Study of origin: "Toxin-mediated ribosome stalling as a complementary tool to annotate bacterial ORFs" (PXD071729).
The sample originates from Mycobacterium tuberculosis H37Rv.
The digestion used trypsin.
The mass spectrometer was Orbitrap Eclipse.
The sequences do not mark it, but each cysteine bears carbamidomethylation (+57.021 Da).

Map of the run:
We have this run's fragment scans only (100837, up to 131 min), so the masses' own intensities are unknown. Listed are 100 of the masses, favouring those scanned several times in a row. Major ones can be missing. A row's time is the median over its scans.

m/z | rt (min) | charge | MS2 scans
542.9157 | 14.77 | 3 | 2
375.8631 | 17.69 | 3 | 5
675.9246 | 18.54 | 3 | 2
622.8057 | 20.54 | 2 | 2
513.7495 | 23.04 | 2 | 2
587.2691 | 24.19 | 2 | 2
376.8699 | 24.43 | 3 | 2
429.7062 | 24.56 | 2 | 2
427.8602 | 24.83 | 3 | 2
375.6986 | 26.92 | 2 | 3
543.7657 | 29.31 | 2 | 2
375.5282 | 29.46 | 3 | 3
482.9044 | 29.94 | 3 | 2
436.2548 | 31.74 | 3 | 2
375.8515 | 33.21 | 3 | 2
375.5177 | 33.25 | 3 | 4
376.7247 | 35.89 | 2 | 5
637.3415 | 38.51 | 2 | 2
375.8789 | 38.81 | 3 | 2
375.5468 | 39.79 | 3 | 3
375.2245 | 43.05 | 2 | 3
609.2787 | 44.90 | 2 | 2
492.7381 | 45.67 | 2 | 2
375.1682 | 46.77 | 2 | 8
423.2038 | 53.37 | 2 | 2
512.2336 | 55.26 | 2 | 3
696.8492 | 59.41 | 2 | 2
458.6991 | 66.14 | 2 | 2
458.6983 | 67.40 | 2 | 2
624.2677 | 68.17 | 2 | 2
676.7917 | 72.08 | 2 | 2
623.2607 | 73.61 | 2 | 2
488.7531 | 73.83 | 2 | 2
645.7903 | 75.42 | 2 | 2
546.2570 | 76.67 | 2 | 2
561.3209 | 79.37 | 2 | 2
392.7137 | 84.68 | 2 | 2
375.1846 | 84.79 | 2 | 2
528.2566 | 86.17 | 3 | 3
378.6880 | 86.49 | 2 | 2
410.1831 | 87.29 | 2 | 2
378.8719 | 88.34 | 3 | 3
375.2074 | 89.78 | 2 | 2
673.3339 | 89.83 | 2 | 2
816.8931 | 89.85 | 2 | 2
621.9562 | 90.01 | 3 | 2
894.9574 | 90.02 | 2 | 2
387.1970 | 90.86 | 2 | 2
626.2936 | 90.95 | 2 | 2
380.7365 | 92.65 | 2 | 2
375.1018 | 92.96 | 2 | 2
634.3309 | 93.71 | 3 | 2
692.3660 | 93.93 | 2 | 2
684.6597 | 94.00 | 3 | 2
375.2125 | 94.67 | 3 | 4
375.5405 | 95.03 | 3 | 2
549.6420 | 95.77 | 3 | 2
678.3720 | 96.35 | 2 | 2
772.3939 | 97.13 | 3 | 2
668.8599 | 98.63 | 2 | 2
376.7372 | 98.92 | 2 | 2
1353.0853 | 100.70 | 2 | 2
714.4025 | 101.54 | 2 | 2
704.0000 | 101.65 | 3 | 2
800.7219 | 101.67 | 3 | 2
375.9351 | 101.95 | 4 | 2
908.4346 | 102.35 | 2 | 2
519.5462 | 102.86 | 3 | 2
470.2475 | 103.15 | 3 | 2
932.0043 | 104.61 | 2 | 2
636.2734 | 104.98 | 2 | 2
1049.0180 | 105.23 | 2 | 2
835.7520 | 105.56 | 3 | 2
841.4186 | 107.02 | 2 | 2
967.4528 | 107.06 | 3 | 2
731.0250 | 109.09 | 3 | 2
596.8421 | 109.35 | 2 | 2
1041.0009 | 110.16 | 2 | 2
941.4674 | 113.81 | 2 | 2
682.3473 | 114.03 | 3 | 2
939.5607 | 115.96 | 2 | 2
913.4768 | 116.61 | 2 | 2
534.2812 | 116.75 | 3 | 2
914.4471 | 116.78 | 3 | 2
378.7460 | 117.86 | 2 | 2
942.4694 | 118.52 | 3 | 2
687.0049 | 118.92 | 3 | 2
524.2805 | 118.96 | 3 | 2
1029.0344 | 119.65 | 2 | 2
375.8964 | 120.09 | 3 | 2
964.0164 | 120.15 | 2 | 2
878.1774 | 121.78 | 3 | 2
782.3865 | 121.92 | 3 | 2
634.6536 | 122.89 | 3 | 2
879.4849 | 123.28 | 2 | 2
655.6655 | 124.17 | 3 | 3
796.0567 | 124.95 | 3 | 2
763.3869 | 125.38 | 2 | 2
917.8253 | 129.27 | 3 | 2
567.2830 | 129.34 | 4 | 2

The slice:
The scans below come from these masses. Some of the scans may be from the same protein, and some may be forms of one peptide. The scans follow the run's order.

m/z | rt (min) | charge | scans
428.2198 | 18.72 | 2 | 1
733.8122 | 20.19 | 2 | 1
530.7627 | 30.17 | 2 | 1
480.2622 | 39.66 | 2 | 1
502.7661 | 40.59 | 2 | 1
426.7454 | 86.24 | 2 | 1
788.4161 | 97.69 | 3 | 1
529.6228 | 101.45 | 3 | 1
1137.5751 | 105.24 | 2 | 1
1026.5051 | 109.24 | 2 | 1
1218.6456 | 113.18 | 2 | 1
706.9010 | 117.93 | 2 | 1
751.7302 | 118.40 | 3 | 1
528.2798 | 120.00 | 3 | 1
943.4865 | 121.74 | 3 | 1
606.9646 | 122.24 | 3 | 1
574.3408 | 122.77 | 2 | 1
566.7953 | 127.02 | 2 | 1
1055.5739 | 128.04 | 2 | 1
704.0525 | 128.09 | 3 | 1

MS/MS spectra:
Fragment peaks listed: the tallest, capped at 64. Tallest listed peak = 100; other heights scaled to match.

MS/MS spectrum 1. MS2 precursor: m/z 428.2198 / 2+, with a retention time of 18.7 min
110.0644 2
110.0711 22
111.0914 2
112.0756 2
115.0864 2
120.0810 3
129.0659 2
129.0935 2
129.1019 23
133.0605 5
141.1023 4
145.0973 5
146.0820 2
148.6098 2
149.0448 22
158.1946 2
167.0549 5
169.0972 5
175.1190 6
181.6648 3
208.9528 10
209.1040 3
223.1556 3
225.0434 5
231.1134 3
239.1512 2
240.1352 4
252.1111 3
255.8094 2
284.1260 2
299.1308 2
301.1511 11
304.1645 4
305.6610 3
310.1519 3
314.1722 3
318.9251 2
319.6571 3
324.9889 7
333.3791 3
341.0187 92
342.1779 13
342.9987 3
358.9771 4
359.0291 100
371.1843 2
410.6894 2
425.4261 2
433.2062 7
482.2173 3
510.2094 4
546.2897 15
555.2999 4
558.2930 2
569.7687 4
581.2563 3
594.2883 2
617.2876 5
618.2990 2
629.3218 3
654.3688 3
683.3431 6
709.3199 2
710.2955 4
Candidate: TAHLEER
ID confidence: 0.99
From: Glucose-6-phosphate isomerase (pgi, P9WN69)
Assigned peaks: 110.0711 H immonium, 145.0973 a2, 175.1190 y1, 304.1645 y2, 310.1519 b3, 342.1779 y5++, 433.2062 y3, 546.2897 y4, 683.3431 y5

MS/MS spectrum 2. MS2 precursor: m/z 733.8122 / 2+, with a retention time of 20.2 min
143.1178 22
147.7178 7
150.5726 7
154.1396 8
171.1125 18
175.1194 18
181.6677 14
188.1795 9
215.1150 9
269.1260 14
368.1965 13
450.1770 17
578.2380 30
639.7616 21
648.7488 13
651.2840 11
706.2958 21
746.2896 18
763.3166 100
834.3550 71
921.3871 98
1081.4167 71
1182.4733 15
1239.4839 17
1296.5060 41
Candidate: VAGGTCSAGQQCDR
ID confidence: 0.99
From: Probable membrane protein (Rv1004c, O05589)
Assigned peaks: 143.1178 a2, 171.1125 b2, 175.1194 y1, 368.1965 b5-H2O, 450.1770 y3, 578.2380 y4, 706.2958 y5, 746.2896 y6-NH3, 763.3166 y6, 834.3550 y7, 921.3871 y8, 1081.4167 y9, 1182.4733 y10, 1239.4839 y11, 1296.5060 y12

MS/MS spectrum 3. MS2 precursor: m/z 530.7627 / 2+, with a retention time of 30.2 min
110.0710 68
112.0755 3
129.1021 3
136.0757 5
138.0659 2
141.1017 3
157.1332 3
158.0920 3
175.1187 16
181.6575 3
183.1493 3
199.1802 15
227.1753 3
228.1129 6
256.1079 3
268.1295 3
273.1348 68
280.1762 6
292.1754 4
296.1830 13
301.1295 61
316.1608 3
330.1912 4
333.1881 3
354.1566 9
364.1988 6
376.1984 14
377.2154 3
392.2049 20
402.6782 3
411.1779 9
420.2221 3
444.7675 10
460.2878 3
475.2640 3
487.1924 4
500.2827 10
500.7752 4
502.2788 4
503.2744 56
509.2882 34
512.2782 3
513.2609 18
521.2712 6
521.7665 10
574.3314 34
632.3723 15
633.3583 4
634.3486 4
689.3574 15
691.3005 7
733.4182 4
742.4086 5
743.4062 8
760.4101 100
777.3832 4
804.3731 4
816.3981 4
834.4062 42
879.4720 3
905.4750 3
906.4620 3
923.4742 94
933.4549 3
Candidate: HYADAGISAR
ID confidence: 0.99
From: Glucose-6-phosphate isomerase (pgi, P9WN69)
Assigned peaks: 110.0710 H immonium, 136.0757 Y immonium, 158.0920 y1-NH3, 175.1187 y1, 273.1348 a2, 301.1295 b2, 316.1608 y3-NH3, 333.1881 y3, 354.1566 b3-H2O, 487.1924 b4, 574.3314 y6, 689.3574 y7

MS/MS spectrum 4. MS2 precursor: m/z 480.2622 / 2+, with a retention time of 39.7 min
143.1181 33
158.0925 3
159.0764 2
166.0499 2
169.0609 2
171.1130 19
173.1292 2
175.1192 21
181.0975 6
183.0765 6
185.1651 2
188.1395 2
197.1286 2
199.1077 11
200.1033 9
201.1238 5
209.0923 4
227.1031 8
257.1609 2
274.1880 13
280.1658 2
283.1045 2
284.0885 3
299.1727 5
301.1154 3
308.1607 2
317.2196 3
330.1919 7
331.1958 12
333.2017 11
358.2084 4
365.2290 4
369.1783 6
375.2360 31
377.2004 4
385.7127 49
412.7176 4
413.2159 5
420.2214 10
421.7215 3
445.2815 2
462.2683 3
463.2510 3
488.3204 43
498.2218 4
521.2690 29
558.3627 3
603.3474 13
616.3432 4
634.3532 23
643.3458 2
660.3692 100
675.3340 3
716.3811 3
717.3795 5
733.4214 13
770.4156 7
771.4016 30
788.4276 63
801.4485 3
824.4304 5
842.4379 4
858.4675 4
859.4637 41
Candidate: TGDQLQGIK
ID confidence: 0.85
From: Probable GTPase Rv1496 (Rv1496, P9WPZ1)
Assigned peaks: 159.0764 b2, 317.2196 y3, 445.2815 y4, 498.2218 b5-NH3, 558.3627 y5, 801.4485 y7, 858.4675 y8
Looks chimeric with: VAQGDLTVR [z=2] - 171.1130 b2, 175.1192 y1, 274.1880 y2, 299.1727 b3, 375.2360 y3, 488.3204 y4, 603.3474 y5, 660.3692 y6, 788.4276 y7, 859.4637 y8

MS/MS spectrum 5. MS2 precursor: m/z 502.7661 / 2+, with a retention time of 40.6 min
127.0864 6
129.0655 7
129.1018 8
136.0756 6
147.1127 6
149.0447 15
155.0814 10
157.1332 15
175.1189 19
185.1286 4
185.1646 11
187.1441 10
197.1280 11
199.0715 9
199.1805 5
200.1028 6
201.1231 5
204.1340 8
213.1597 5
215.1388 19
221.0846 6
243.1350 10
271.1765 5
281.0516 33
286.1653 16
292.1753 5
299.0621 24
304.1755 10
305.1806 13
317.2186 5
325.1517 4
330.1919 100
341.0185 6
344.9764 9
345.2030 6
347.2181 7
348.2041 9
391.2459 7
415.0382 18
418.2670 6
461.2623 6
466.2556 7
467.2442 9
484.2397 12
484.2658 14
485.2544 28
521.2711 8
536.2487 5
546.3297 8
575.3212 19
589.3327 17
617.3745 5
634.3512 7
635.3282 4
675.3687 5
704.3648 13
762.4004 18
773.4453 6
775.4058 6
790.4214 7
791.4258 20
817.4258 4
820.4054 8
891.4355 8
Candidate: ELSEQLSAK
ID confidence: 0.90
From: CRISPR system single-strand-specific deoxyribonuclease Cas10/Csm1 (subtype III-A) (cas10, P71629)
Assigned peaks: 129.1018 y1-H2O, 147.1127 y1, 201.1231 y2-NH3, 215.1388 a2, 243.1350 b2, 305.1806 y3, 418.2670 y4, 546.3297 y5, 675.3687 y6, 762.4004 y7

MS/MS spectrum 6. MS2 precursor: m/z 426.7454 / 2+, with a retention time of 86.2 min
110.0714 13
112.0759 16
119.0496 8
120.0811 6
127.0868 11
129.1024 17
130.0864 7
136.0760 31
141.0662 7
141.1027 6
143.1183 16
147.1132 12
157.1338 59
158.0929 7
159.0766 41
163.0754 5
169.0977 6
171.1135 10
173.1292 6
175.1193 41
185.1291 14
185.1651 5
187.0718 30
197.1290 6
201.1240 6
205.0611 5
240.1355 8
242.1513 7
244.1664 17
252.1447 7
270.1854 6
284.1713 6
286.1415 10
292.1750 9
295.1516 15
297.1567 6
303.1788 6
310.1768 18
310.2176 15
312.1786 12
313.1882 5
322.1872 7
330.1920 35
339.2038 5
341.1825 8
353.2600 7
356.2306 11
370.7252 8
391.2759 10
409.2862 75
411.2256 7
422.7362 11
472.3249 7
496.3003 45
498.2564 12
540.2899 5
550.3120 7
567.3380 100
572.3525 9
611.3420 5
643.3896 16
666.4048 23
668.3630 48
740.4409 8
Candidate: ALGLSTYK
ID confidence: 0.99
From: Carbamoyl phosphate synthase small chain (carA, P9WPK5)
Assigned peaks: 129.1024 y1-H2O, 130.0864 y1-NH3, 136.0760 Y immonium, 147.1132 y1, 157.1338 a2, 185.1291 b2, 242.1513 b3, 310.1768 y2, 411.2256 y3, 498.2564 y4, 611.3420 y5, 668.3630 y6
Looks chimeric with: DAVAAIHR [z=2] - 175.1193 y1, 187.0718 b2, 286.1415 b3, 312.1786 y2, 496.3003 y4, 567.3380 y5, 666.4048 y6

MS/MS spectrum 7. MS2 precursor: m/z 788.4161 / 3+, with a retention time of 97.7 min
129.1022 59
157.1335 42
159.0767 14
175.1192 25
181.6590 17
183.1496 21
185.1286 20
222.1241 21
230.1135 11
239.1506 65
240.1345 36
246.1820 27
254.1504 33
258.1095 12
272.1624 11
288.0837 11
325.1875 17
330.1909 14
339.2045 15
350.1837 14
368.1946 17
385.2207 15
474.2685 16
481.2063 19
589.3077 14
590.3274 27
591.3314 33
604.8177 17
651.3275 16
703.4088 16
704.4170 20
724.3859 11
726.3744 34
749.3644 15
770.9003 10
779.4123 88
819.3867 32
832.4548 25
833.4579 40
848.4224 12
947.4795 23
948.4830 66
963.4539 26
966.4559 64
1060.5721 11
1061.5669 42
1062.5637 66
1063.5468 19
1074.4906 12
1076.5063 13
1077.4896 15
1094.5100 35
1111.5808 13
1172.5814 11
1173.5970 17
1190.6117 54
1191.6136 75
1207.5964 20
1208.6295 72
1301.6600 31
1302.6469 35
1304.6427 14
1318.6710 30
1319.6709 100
Candidate: no confident match
A peptide near this m/z would explain some peaks: TGDPLQFTEDEGIR [z=2] - 159.0767 b2, 175.1192 y1, 474.2685 y4, 819.3867 y7, 966.4559 y8, 1094.5100 y9, 1207.5964 y10, 1304.6427 y11

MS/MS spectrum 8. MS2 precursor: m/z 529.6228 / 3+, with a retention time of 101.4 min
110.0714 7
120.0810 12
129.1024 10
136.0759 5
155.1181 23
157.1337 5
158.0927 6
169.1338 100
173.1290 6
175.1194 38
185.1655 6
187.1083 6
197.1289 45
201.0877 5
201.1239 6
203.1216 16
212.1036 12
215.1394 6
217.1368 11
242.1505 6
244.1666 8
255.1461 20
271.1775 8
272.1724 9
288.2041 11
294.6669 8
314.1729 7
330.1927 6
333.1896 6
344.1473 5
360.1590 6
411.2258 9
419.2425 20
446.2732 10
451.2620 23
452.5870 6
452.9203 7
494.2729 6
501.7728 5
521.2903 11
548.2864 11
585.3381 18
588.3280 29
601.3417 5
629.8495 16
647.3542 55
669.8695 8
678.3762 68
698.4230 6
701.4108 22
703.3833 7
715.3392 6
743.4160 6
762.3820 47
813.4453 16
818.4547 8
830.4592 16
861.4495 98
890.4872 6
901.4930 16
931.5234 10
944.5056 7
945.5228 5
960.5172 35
Candidate: VMPGNRPSTSILASR picked at isotope +1
ID confidence: 0.99
From: Glucose-6-phosphate isomerase (pgi, P9WN69)
Assigned peaks: 158.0927 y1-NH3, 175.1194 y1, 203.1216 a2, 271.1775 y5-H2O++, 333.1896 y3, 446.2732 y4, 452.5870 y13+++, 452.9203 y13+++ iso1, 601.3417 y11++, 629.8495 y12++, 669.8695 y13-NH3++, 678.3762 y13++, 931.5234 y9

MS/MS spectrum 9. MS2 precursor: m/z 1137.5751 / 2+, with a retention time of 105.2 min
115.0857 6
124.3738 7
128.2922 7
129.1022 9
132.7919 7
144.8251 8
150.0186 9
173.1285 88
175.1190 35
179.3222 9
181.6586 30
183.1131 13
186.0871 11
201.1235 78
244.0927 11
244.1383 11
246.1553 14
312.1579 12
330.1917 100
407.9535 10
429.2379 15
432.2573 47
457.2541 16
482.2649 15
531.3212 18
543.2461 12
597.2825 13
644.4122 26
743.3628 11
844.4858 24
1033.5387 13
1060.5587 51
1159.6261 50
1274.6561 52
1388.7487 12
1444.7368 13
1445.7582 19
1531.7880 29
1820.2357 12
Candidate: SIEVANESGIDVSEAELVSVAR
ID confidence: 0.99
From: Endoribonuclease YbeY (ybeY, P9WGX9)
Assigned peaks: 173.1285 a2, 175.1190 y1, 183.1131 b2-H2O, 186.0871 int(AN), 201.1235 b2, 244.0927 int(NE), 246.1553 y2, 312.1579 b3-H2O, 429.2379 b4, 432.2573 y4, 482.2649 b5-H2O, 531.3212 y5, 597.2825 b6-NH3, 644.4122 y6, 743.3628 b7, 844.4858 y8, 1060.5587 y10, 1159.6261 y11, 1274.6561 y12, 1444.7368 y14, 1531.7880 y15

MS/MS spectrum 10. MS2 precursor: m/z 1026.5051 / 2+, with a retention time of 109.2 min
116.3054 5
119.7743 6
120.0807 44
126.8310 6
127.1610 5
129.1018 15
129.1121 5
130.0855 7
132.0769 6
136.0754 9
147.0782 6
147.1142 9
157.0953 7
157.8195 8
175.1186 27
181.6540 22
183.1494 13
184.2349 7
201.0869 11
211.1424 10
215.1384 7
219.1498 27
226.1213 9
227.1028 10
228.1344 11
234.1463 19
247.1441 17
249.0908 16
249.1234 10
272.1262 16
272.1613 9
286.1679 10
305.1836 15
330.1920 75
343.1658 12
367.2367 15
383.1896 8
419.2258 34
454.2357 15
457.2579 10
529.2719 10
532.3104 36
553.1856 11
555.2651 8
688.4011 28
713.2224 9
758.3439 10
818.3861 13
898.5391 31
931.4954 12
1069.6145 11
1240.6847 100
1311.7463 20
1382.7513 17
Candidate: VFTDSDGNFGNPLGVINASK
ID confidence: 0.90
From: Uncharacterized protein Rv2716 (Rv2716, P9WL43)
Assigned peaks: 120.0807 F immonium, 129.1018 y1-H2O, 130.0855 y1-NH3, 147.1142 y1, 219.1498 a2, 234.1463 y2, 247.1441 b2, 305.1836 y3, 367.2367 int(PLGV), 419.2258 y4, 532.3104 y5, 688.4011 y7, 898.5391 y9, 1069.6145 y11

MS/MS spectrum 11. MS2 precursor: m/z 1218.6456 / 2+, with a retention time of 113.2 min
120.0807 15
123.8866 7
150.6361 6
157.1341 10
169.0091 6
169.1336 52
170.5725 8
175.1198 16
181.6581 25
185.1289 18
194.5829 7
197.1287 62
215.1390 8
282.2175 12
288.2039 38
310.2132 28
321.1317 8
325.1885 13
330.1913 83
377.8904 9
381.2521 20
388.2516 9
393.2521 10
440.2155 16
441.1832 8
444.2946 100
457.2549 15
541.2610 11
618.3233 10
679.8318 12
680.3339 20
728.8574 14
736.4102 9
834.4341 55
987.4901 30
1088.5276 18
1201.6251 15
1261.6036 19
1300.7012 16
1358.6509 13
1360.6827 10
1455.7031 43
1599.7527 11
Candidate: ALLPVITGAGSPPPQSDSSTDGLVR picked at isotope +1
ID confidence: 0.90
From: Glucose-6-phosphate isomerase (pgi, P9WN69)
Assigned peaks: 157.1341 a2, 175.1198 y1, 185.1289 b2, 310.2132 int(LPV), 444.2946 y4, 679.8318 y13++, 680.3339 y13++ iso1, 834.4341 y8, 1261.6036 y12, 1358.6509 y13, 1455.7031 y14, 1599.7527 y16

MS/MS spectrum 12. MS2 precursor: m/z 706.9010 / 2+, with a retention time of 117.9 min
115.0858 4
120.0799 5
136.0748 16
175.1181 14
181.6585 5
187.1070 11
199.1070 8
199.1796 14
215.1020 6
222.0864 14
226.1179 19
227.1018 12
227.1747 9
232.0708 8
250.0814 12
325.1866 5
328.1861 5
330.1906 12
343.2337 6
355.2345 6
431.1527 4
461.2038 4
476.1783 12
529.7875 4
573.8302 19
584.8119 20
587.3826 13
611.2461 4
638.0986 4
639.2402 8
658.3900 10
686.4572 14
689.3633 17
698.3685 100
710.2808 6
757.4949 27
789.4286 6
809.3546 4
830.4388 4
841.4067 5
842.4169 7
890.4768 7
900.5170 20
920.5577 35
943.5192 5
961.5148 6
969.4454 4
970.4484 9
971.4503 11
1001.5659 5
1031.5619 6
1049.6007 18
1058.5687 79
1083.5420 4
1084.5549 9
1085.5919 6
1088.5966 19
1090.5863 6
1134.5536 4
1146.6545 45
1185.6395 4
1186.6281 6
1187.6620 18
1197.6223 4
Candidate: LLQPATMALIADR
ID confidence: 0.99
From: tRNA (guanine-N(7)-)-methyltransferase (trmB, P9WFY9)
Assigned peaks: 175.1181 y1, 199.1796 a2, 227.1747 b2, 355.2345 b3, 529.7875 y10++, 584.8119 y11-H2O++, 658.3900 y6, 789.4286 y7, 890.4768 y8, 961.5148 y9, 1058.5687 y10, 1186.6281 y11

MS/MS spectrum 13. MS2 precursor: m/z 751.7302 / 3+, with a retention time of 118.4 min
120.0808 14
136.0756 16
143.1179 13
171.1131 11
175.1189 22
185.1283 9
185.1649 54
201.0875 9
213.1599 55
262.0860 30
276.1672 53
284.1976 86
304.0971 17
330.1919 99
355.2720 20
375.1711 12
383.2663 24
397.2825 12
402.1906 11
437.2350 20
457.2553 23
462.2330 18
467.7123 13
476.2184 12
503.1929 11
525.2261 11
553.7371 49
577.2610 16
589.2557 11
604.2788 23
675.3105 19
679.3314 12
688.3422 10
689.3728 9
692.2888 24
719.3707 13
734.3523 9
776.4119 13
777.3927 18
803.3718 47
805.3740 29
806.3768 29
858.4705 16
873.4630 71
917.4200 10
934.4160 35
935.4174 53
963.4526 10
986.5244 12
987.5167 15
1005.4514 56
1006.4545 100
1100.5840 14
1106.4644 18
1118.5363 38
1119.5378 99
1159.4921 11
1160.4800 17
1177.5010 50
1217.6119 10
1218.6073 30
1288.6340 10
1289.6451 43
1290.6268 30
Candidate: LVAVLAAAFDAQHPATNSAQTR picked at isotope +1
ID confidence: 0.70
Close rivals: EAPVLPHSTVSYVPSAAIVCR (0.15)
The evidence is split between these peptides.
From: Probable transcriptional regulatory protein (Probably TetR/AcrR-family) (Rv0232, P96415), if the peptide is right
Assigned peaks, taking the likeliest candidate: 120.0808 F immonium, 175.1189 y1, 185.1649 a2, 213.1599 b2, 276.1672 y2, 284.1976 b3, 355.2720 a4, 383.2663 b4, 457.2553 y4-H2O, 777.3927 y7

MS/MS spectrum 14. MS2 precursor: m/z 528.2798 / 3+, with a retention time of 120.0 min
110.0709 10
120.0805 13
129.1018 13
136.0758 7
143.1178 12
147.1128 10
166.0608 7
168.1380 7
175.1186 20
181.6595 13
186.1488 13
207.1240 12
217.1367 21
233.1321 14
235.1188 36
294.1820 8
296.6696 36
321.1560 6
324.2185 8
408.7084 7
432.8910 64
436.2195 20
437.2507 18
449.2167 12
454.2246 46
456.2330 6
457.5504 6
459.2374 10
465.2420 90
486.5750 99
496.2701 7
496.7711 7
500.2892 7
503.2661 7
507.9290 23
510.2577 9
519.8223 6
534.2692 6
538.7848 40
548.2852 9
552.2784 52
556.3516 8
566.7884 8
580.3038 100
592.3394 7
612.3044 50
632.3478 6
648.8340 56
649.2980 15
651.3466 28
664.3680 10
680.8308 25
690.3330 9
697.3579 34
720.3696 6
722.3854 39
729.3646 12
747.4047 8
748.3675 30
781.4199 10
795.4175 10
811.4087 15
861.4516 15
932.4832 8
Candidate: AEPHVDVIAVDVYR
ID confidence: 0.99
From: tRNA (guanine-N(7)-)-methyltransferase (trmB, P9WFY9)
Assigned peaks: 110.0709 H immonium, 136.0758 Y immonium, 175.1186 y1, 321.1560 y2-NH3, 437.2507 y3, 534.2692 b5, 552.2784 y4, 649.2980 b6, 651.3466 y5, 720.3696 a7, 722.3854 y6, 747.4047 y13-H2O++, 748.3675 b7, 861.4516 b8, 932.4832 b9

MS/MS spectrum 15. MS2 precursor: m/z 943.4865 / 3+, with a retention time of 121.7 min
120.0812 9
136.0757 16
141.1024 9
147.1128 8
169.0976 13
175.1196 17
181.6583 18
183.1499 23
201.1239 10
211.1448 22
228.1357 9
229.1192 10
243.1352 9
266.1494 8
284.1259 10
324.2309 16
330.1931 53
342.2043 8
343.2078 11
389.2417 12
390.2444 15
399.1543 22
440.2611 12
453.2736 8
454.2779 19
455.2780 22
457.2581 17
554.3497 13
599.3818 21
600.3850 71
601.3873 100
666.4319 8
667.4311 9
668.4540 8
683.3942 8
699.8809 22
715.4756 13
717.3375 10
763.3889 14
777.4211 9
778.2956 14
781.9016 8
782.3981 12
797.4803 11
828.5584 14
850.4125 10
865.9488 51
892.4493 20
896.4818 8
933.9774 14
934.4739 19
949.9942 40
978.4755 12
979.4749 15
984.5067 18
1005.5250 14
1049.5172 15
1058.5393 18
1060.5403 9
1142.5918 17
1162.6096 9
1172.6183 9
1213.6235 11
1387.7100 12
Candidate: AVVQVEFSPPAPAELELAQSSEMGLAR picked at isotope +2
ID confidence: 0.60
From: Ribosome maturation factor RimP (rimP, P9WH17), if the peptide is right
Assigned peaks: 120.0812 F immonium, 175.1196 y1, 763.3889 y7, 850.4125 y8, 978.4755 y9, 979.4749 y9 iso1, 1049.5172 y10, 1162.6096 y11, 1387.7100 y13-NH3

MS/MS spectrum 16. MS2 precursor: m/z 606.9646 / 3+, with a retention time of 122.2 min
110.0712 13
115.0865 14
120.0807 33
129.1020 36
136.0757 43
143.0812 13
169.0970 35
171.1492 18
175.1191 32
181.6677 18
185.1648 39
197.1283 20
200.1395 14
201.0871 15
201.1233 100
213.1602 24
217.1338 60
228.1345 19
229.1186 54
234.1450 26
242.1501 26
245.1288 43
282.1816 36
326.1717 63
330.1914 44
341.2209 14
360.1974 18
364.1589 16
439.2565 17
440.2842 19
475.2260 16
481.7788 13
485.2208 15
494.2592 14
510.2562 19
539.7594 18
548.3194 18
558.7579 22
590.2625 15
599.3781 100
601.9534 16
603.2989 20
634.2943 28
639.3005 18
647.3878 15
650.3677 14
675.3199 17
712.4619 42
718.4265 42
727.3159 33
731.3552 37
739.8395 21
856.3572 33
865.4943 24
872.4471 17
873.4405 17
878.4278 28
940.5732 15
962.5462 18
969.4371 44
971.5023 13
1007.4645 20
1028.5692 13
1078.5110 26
Candidate: AAVVEAAEAEFGAHGFSR
ID confidence: 0.99
From: Probable transcriptional regulatory protein (Probably TetR/AcrR-family) (Rv0232, P96415)
Assigned peaks: 110.0712 H immonium, 115.0865 a2, 120.0807 F immonium, 143.0812 b2, 175.1191 y1, 242.1501 b3, 245.1288 y2-NH3, 341.2209 b4, 539.7594 y10++, 603.2989 y5, 675.3199 y13++, 731.3552 y7, 739.8395 y14++, 878.4278 y8, 1007.4645 y9, 1078.5110 y10

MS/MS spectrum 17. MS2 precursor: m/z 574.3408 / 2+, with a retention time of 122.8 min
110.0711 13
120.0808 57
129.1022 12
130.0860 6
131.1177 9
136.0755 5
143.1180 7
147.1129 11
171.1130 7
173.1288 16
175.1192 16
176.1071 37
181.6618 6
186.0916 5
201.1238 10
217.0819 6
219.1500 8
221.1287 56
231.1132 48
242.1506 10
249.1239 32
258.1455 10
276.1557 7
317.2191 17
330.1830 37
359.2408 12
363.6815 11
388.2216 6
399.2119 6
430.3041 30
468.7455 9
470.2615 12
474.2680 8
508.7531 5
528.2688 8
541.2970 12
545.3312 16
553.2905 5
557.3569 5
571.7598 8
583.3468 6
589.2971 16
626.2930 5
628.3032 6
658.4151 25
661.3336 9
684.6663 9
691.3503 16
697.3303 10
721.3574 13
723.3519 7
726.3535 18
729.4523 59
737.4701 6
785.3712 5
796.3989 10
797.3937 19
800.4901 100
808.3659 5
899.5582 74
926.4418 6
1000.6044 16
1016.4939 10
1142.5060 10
Candidate: FTVAALDLGIK
ID confidence: 0.99
From: Carbamoyl phosphate synthase small chain (carA, P9WPK5)
Assigned peaks: 120.0808 F immonium, 129.1022 y1-H2O, 130.0860 y1-NH3, 143.1180 int(VA-CO), 147.1129 y1, 171.1130 int(VA), 173.1288 int(TV-CO), 201.1238 int(TV), 221.1287 a2, 231.1132 b2-H2O, 242.1506 int(VAA), 249.1239 b2, 317.2191 y3, 330.1830 b3-H2O, 430.3041 y4, 545.3312 y5, 658.4151 y6, 729.4523 y7, 800.4901 y8, 899.5582 y9, 1000.6044 y10

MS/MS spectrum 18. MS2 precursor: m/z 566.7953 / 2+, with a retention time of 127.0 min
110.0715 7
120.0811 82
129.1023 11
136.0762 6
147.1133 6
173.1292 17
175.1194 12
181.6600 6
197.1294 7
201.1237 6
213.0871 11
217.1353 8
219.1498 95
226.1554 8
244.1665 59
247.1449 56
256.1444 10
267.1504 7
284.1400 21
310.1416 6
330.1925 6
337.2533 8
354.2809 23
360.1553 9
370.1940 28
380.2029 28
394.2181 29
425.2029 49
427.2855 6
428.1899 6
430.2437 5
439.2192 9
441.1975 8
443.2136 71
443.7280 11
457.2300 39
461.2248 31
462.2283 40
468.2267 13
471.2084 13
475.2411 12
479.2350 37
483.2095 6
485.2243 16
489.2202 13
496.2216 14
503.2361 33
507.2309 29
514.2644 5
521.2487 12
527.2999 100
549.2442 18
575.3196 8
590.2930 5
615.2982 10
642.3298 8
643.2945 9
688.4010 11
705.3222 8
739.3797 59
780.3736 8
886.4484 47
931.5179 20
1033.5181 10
Candidate: VFFPDPWPK
ID confidence: 0.99
From: tRNA (guanine-N(7)-)-methyltransferase (trmB, P9WFY9)
Assigned peaks: 120.0811 F immonium, 129.1023 y1-H2O, 147.1133 y1, 213.0871 int(PD), 219.1498 a2, 226.1554 y2-H2O, 244.1665 y2, 247.1449 b2, 256.1444 int(PW-CO), 284.1400 int(PW), 310.1416 int(PDP), 360.1553 int(FPD), 370.1940 y6++, 394.2181 b3, 430.2437 y3, 443.7280 y7++, 496.2216 int(PDPW), 527.2999 y4, 642.3298 y5, 739.3797 y6, 886.4484 y7, 1033.5181 y8

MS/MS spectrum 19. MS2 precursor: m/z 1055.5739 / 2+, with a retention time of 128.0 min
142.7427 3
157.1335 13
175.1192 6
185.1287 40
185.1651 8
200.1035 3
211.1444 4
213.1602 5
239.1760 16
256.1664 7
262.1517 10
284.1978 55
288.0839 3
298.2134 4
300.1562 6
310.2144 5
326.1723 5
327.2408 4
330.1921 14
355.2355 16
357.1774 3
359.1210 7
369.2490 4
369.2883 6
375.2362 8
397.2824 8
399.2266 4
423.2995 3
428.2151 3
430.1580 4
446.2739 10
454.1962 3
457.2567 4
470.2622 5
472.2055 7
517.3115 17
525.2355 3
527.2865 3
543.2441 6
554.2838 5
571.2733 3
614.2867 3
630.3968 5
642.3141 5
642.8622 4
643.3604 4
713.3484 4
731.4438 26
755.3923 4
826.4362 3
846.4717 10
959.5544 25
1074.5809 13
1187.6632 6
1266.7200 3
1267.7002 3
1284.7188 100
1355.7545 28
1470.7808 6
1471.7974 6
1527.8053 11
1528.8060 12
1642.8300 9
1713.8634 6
Candidate: IAVIADGDAPLDLDTIAALSR
ID confidence: 0.99
From: Ribosome maturation factor RimP (rimP, P9WH17)
Assigned peaks: 157.1335 a2, 175.1192 y1, 185.1287 b2, 185.1651 int(VI-CO), 211.1444 int(PL), 213.1602 int(VI), 256.1664 int(IAA), 262.1517 y2, 284.1978 b3, 288.0839 int(DGD), 300.1562 int(IAD), 326.1723 int(PLD), 355.2355 int(AVIA), 357.1774 int(IADG), 359.1210 int(ADGD), 369.2490 int(IAAL), 369.2883 a4, 375.2362 y3, 397.2824 b4, 399.2266 int(VIAD), 446.2739 y4, 517.3115 y5, 554.2838 int(PLDLD), 630.3968 y6, 642.8622 y12++, 643.3604 y12++ iso1, 731.4438 y7, 755.3923 b8, 826.4362 b9, 846.4717 y8, 959.5544 y9, 1074.5809 y10, 1187.6632 y11, 1266.7200 y12-H2O, 1267.7002 y12-NH3, 1284.7188 y12, 1355.7545 y13, 1470.7808 y14, 1527.8053 y15, 1528.8060 y15 iso1, 1642.8300 y16, 1713.8634 y17

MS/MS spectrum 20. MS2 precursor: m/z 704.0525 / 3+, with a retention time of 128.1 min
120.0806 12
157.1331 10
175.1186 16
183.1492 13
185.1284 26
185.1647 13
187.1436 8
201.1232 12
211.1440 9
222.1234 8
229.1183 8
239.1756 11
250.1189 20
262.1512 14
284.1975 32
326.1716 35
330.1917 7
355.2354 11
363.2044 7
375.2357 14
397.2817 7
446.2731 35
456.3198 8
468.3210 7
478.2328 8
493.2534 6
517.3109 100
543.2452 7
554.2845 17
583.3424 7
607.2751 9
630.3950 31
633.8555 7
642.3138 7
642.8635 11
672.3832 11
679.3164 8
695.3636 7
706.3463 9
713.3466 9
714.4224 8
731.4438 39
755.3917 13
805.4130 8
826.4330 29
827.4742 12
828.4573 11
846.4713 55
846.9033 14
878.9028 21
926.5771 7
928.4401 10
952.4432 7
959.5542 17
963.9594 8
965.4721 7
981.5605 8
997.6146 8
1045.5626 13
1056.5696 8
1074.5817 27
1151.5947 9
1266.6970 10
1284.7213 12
The same neutral mass as scan 19, in a different charge state and at about the same time. Shared peaks include that scan's y5, y6, y7, y8, y9, y10, y12 and y12++.
Candidate: IAVIADGDAPLDLDTIAALSR
ID confidence: 0.99
From: Ribosome maturation factor RimP (rimP, P9WH17)
Assigned peaks: 157.1331 a2, 175.1186 y1, 183.1492 int(PL-CO), 185.1284 b2, 201.1232 int(LS), 211.1440 int(PL), 229.1183 int(LD), 262.1512 y2, 284.1975 b3, 326.1716 int(PLD), 355.2354 int(AVIA), 375.2357 y3, 397.2817 b4, 446.2731 y4, 468.3210 b5, 517.3109 y5, 554.2845 int(PLDLD), 583.3424 b6, 630.3950 y6, 633.8555 y12-H2O++, 642.8635 y12++, 714.4224 y7-NH3, 731.4438 y7, 755.3917 b8, 826.4330 b9, 828.4573 y8-H2O, 846.4713 y8, 959.5542 y9, 1056.5696 y10-H2O, 1074.5817 y10, 1151.5947 b12, 1266.6970 y12-H2O, 1284.7213 y12

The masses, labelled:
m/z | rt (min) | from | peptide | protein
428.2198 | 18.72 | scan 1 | TAHLEER | pgi
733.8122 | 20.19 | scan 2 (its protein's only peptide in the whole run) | VAGGTCSAGQQCDR | Probable membrane protein (O05589) (rests on one peptide)
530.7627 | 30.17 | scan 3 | HYADAGISAR | pgi
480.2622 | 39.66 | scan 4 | TGDQLQGIK | Rv1496
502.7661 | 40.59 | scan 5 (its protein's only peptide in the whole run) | ELSEQLSAK | cas10 (rests on one peptide)
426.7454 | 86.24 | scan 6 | ALGLSTYK | carA
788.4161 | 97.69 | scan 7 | unknown | -
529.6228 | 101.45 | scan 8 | VMPGNRPSTSILASR picked at isotope +1 | pgi
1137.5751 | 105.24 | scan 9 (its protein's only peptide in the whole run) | SIEVANESGIDVSEAELVSVAR | ybeY (rests on one peptide)
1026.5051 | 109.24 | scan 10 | VFTDSDGNFGNPLGVINASK | Rv2716
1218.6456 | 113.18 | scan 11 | ALLPVITGAGSPPPQSDSSTDGLVR picked at isotope +1 | pgi
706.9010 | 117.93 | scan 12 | LLQPATMALIADR | trmB
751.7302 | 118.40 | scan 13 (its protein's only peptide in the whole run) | LVAVLAAAFDAQHPATNSAQTR picked at isotope +1 (uncertain) | Probable transcriptional regulatory protein (Probably TetR/AcrR-family) (P96415), if the peptide is right (rests on one peptide)
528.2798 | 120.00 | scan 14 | AEPHVDVIAVDVYR | trmB
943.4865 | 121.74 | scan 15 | AVVQVEFSPPAPAELELAQSSEMGLAR picked at isotope +2 (uncertain) | rimP, if the peptide is right
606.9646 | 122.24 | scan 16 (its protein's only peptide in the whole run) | AAVVEAAEAEFGAHGFSR | Probable transcriptional regulatory protein (Probably TetR/AcrR-family) (P96415) (rests on one peptide)
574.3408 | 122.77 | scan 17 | FTVAALDLGIK | carA
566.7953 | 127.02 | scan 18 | VFFPDPWPK | trmB
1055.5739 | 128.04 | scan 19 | IAVIADGDAPLDLDTIAALSR | rimP
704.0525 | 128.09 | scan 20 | IAVIADGDAPLDLDTIAALSR | rimP

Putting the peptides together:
- Scans 1, 3, 8 and 11: 4 peptides of Glucose-6-phosphate isomerase (pgi, P9WN69). These scans cover residues 74-80, 173-182, 462-476 and 519-543 of its 553 residues.
- Scans 6 and 17: 2 peptides of Carbamoyl phosphate synthase small chain (carA, P9WPK5). These scans cover residues 183-193 and 269-276 of its 376 residues.
- Scans 12, 14 and 18: 3 peptides of tRNA (guanine-N(7)-)-methyltransferase (trmB, P9WFY9). These scans cover residues 97-110, 155-163 and 171-183 of its 263 residues.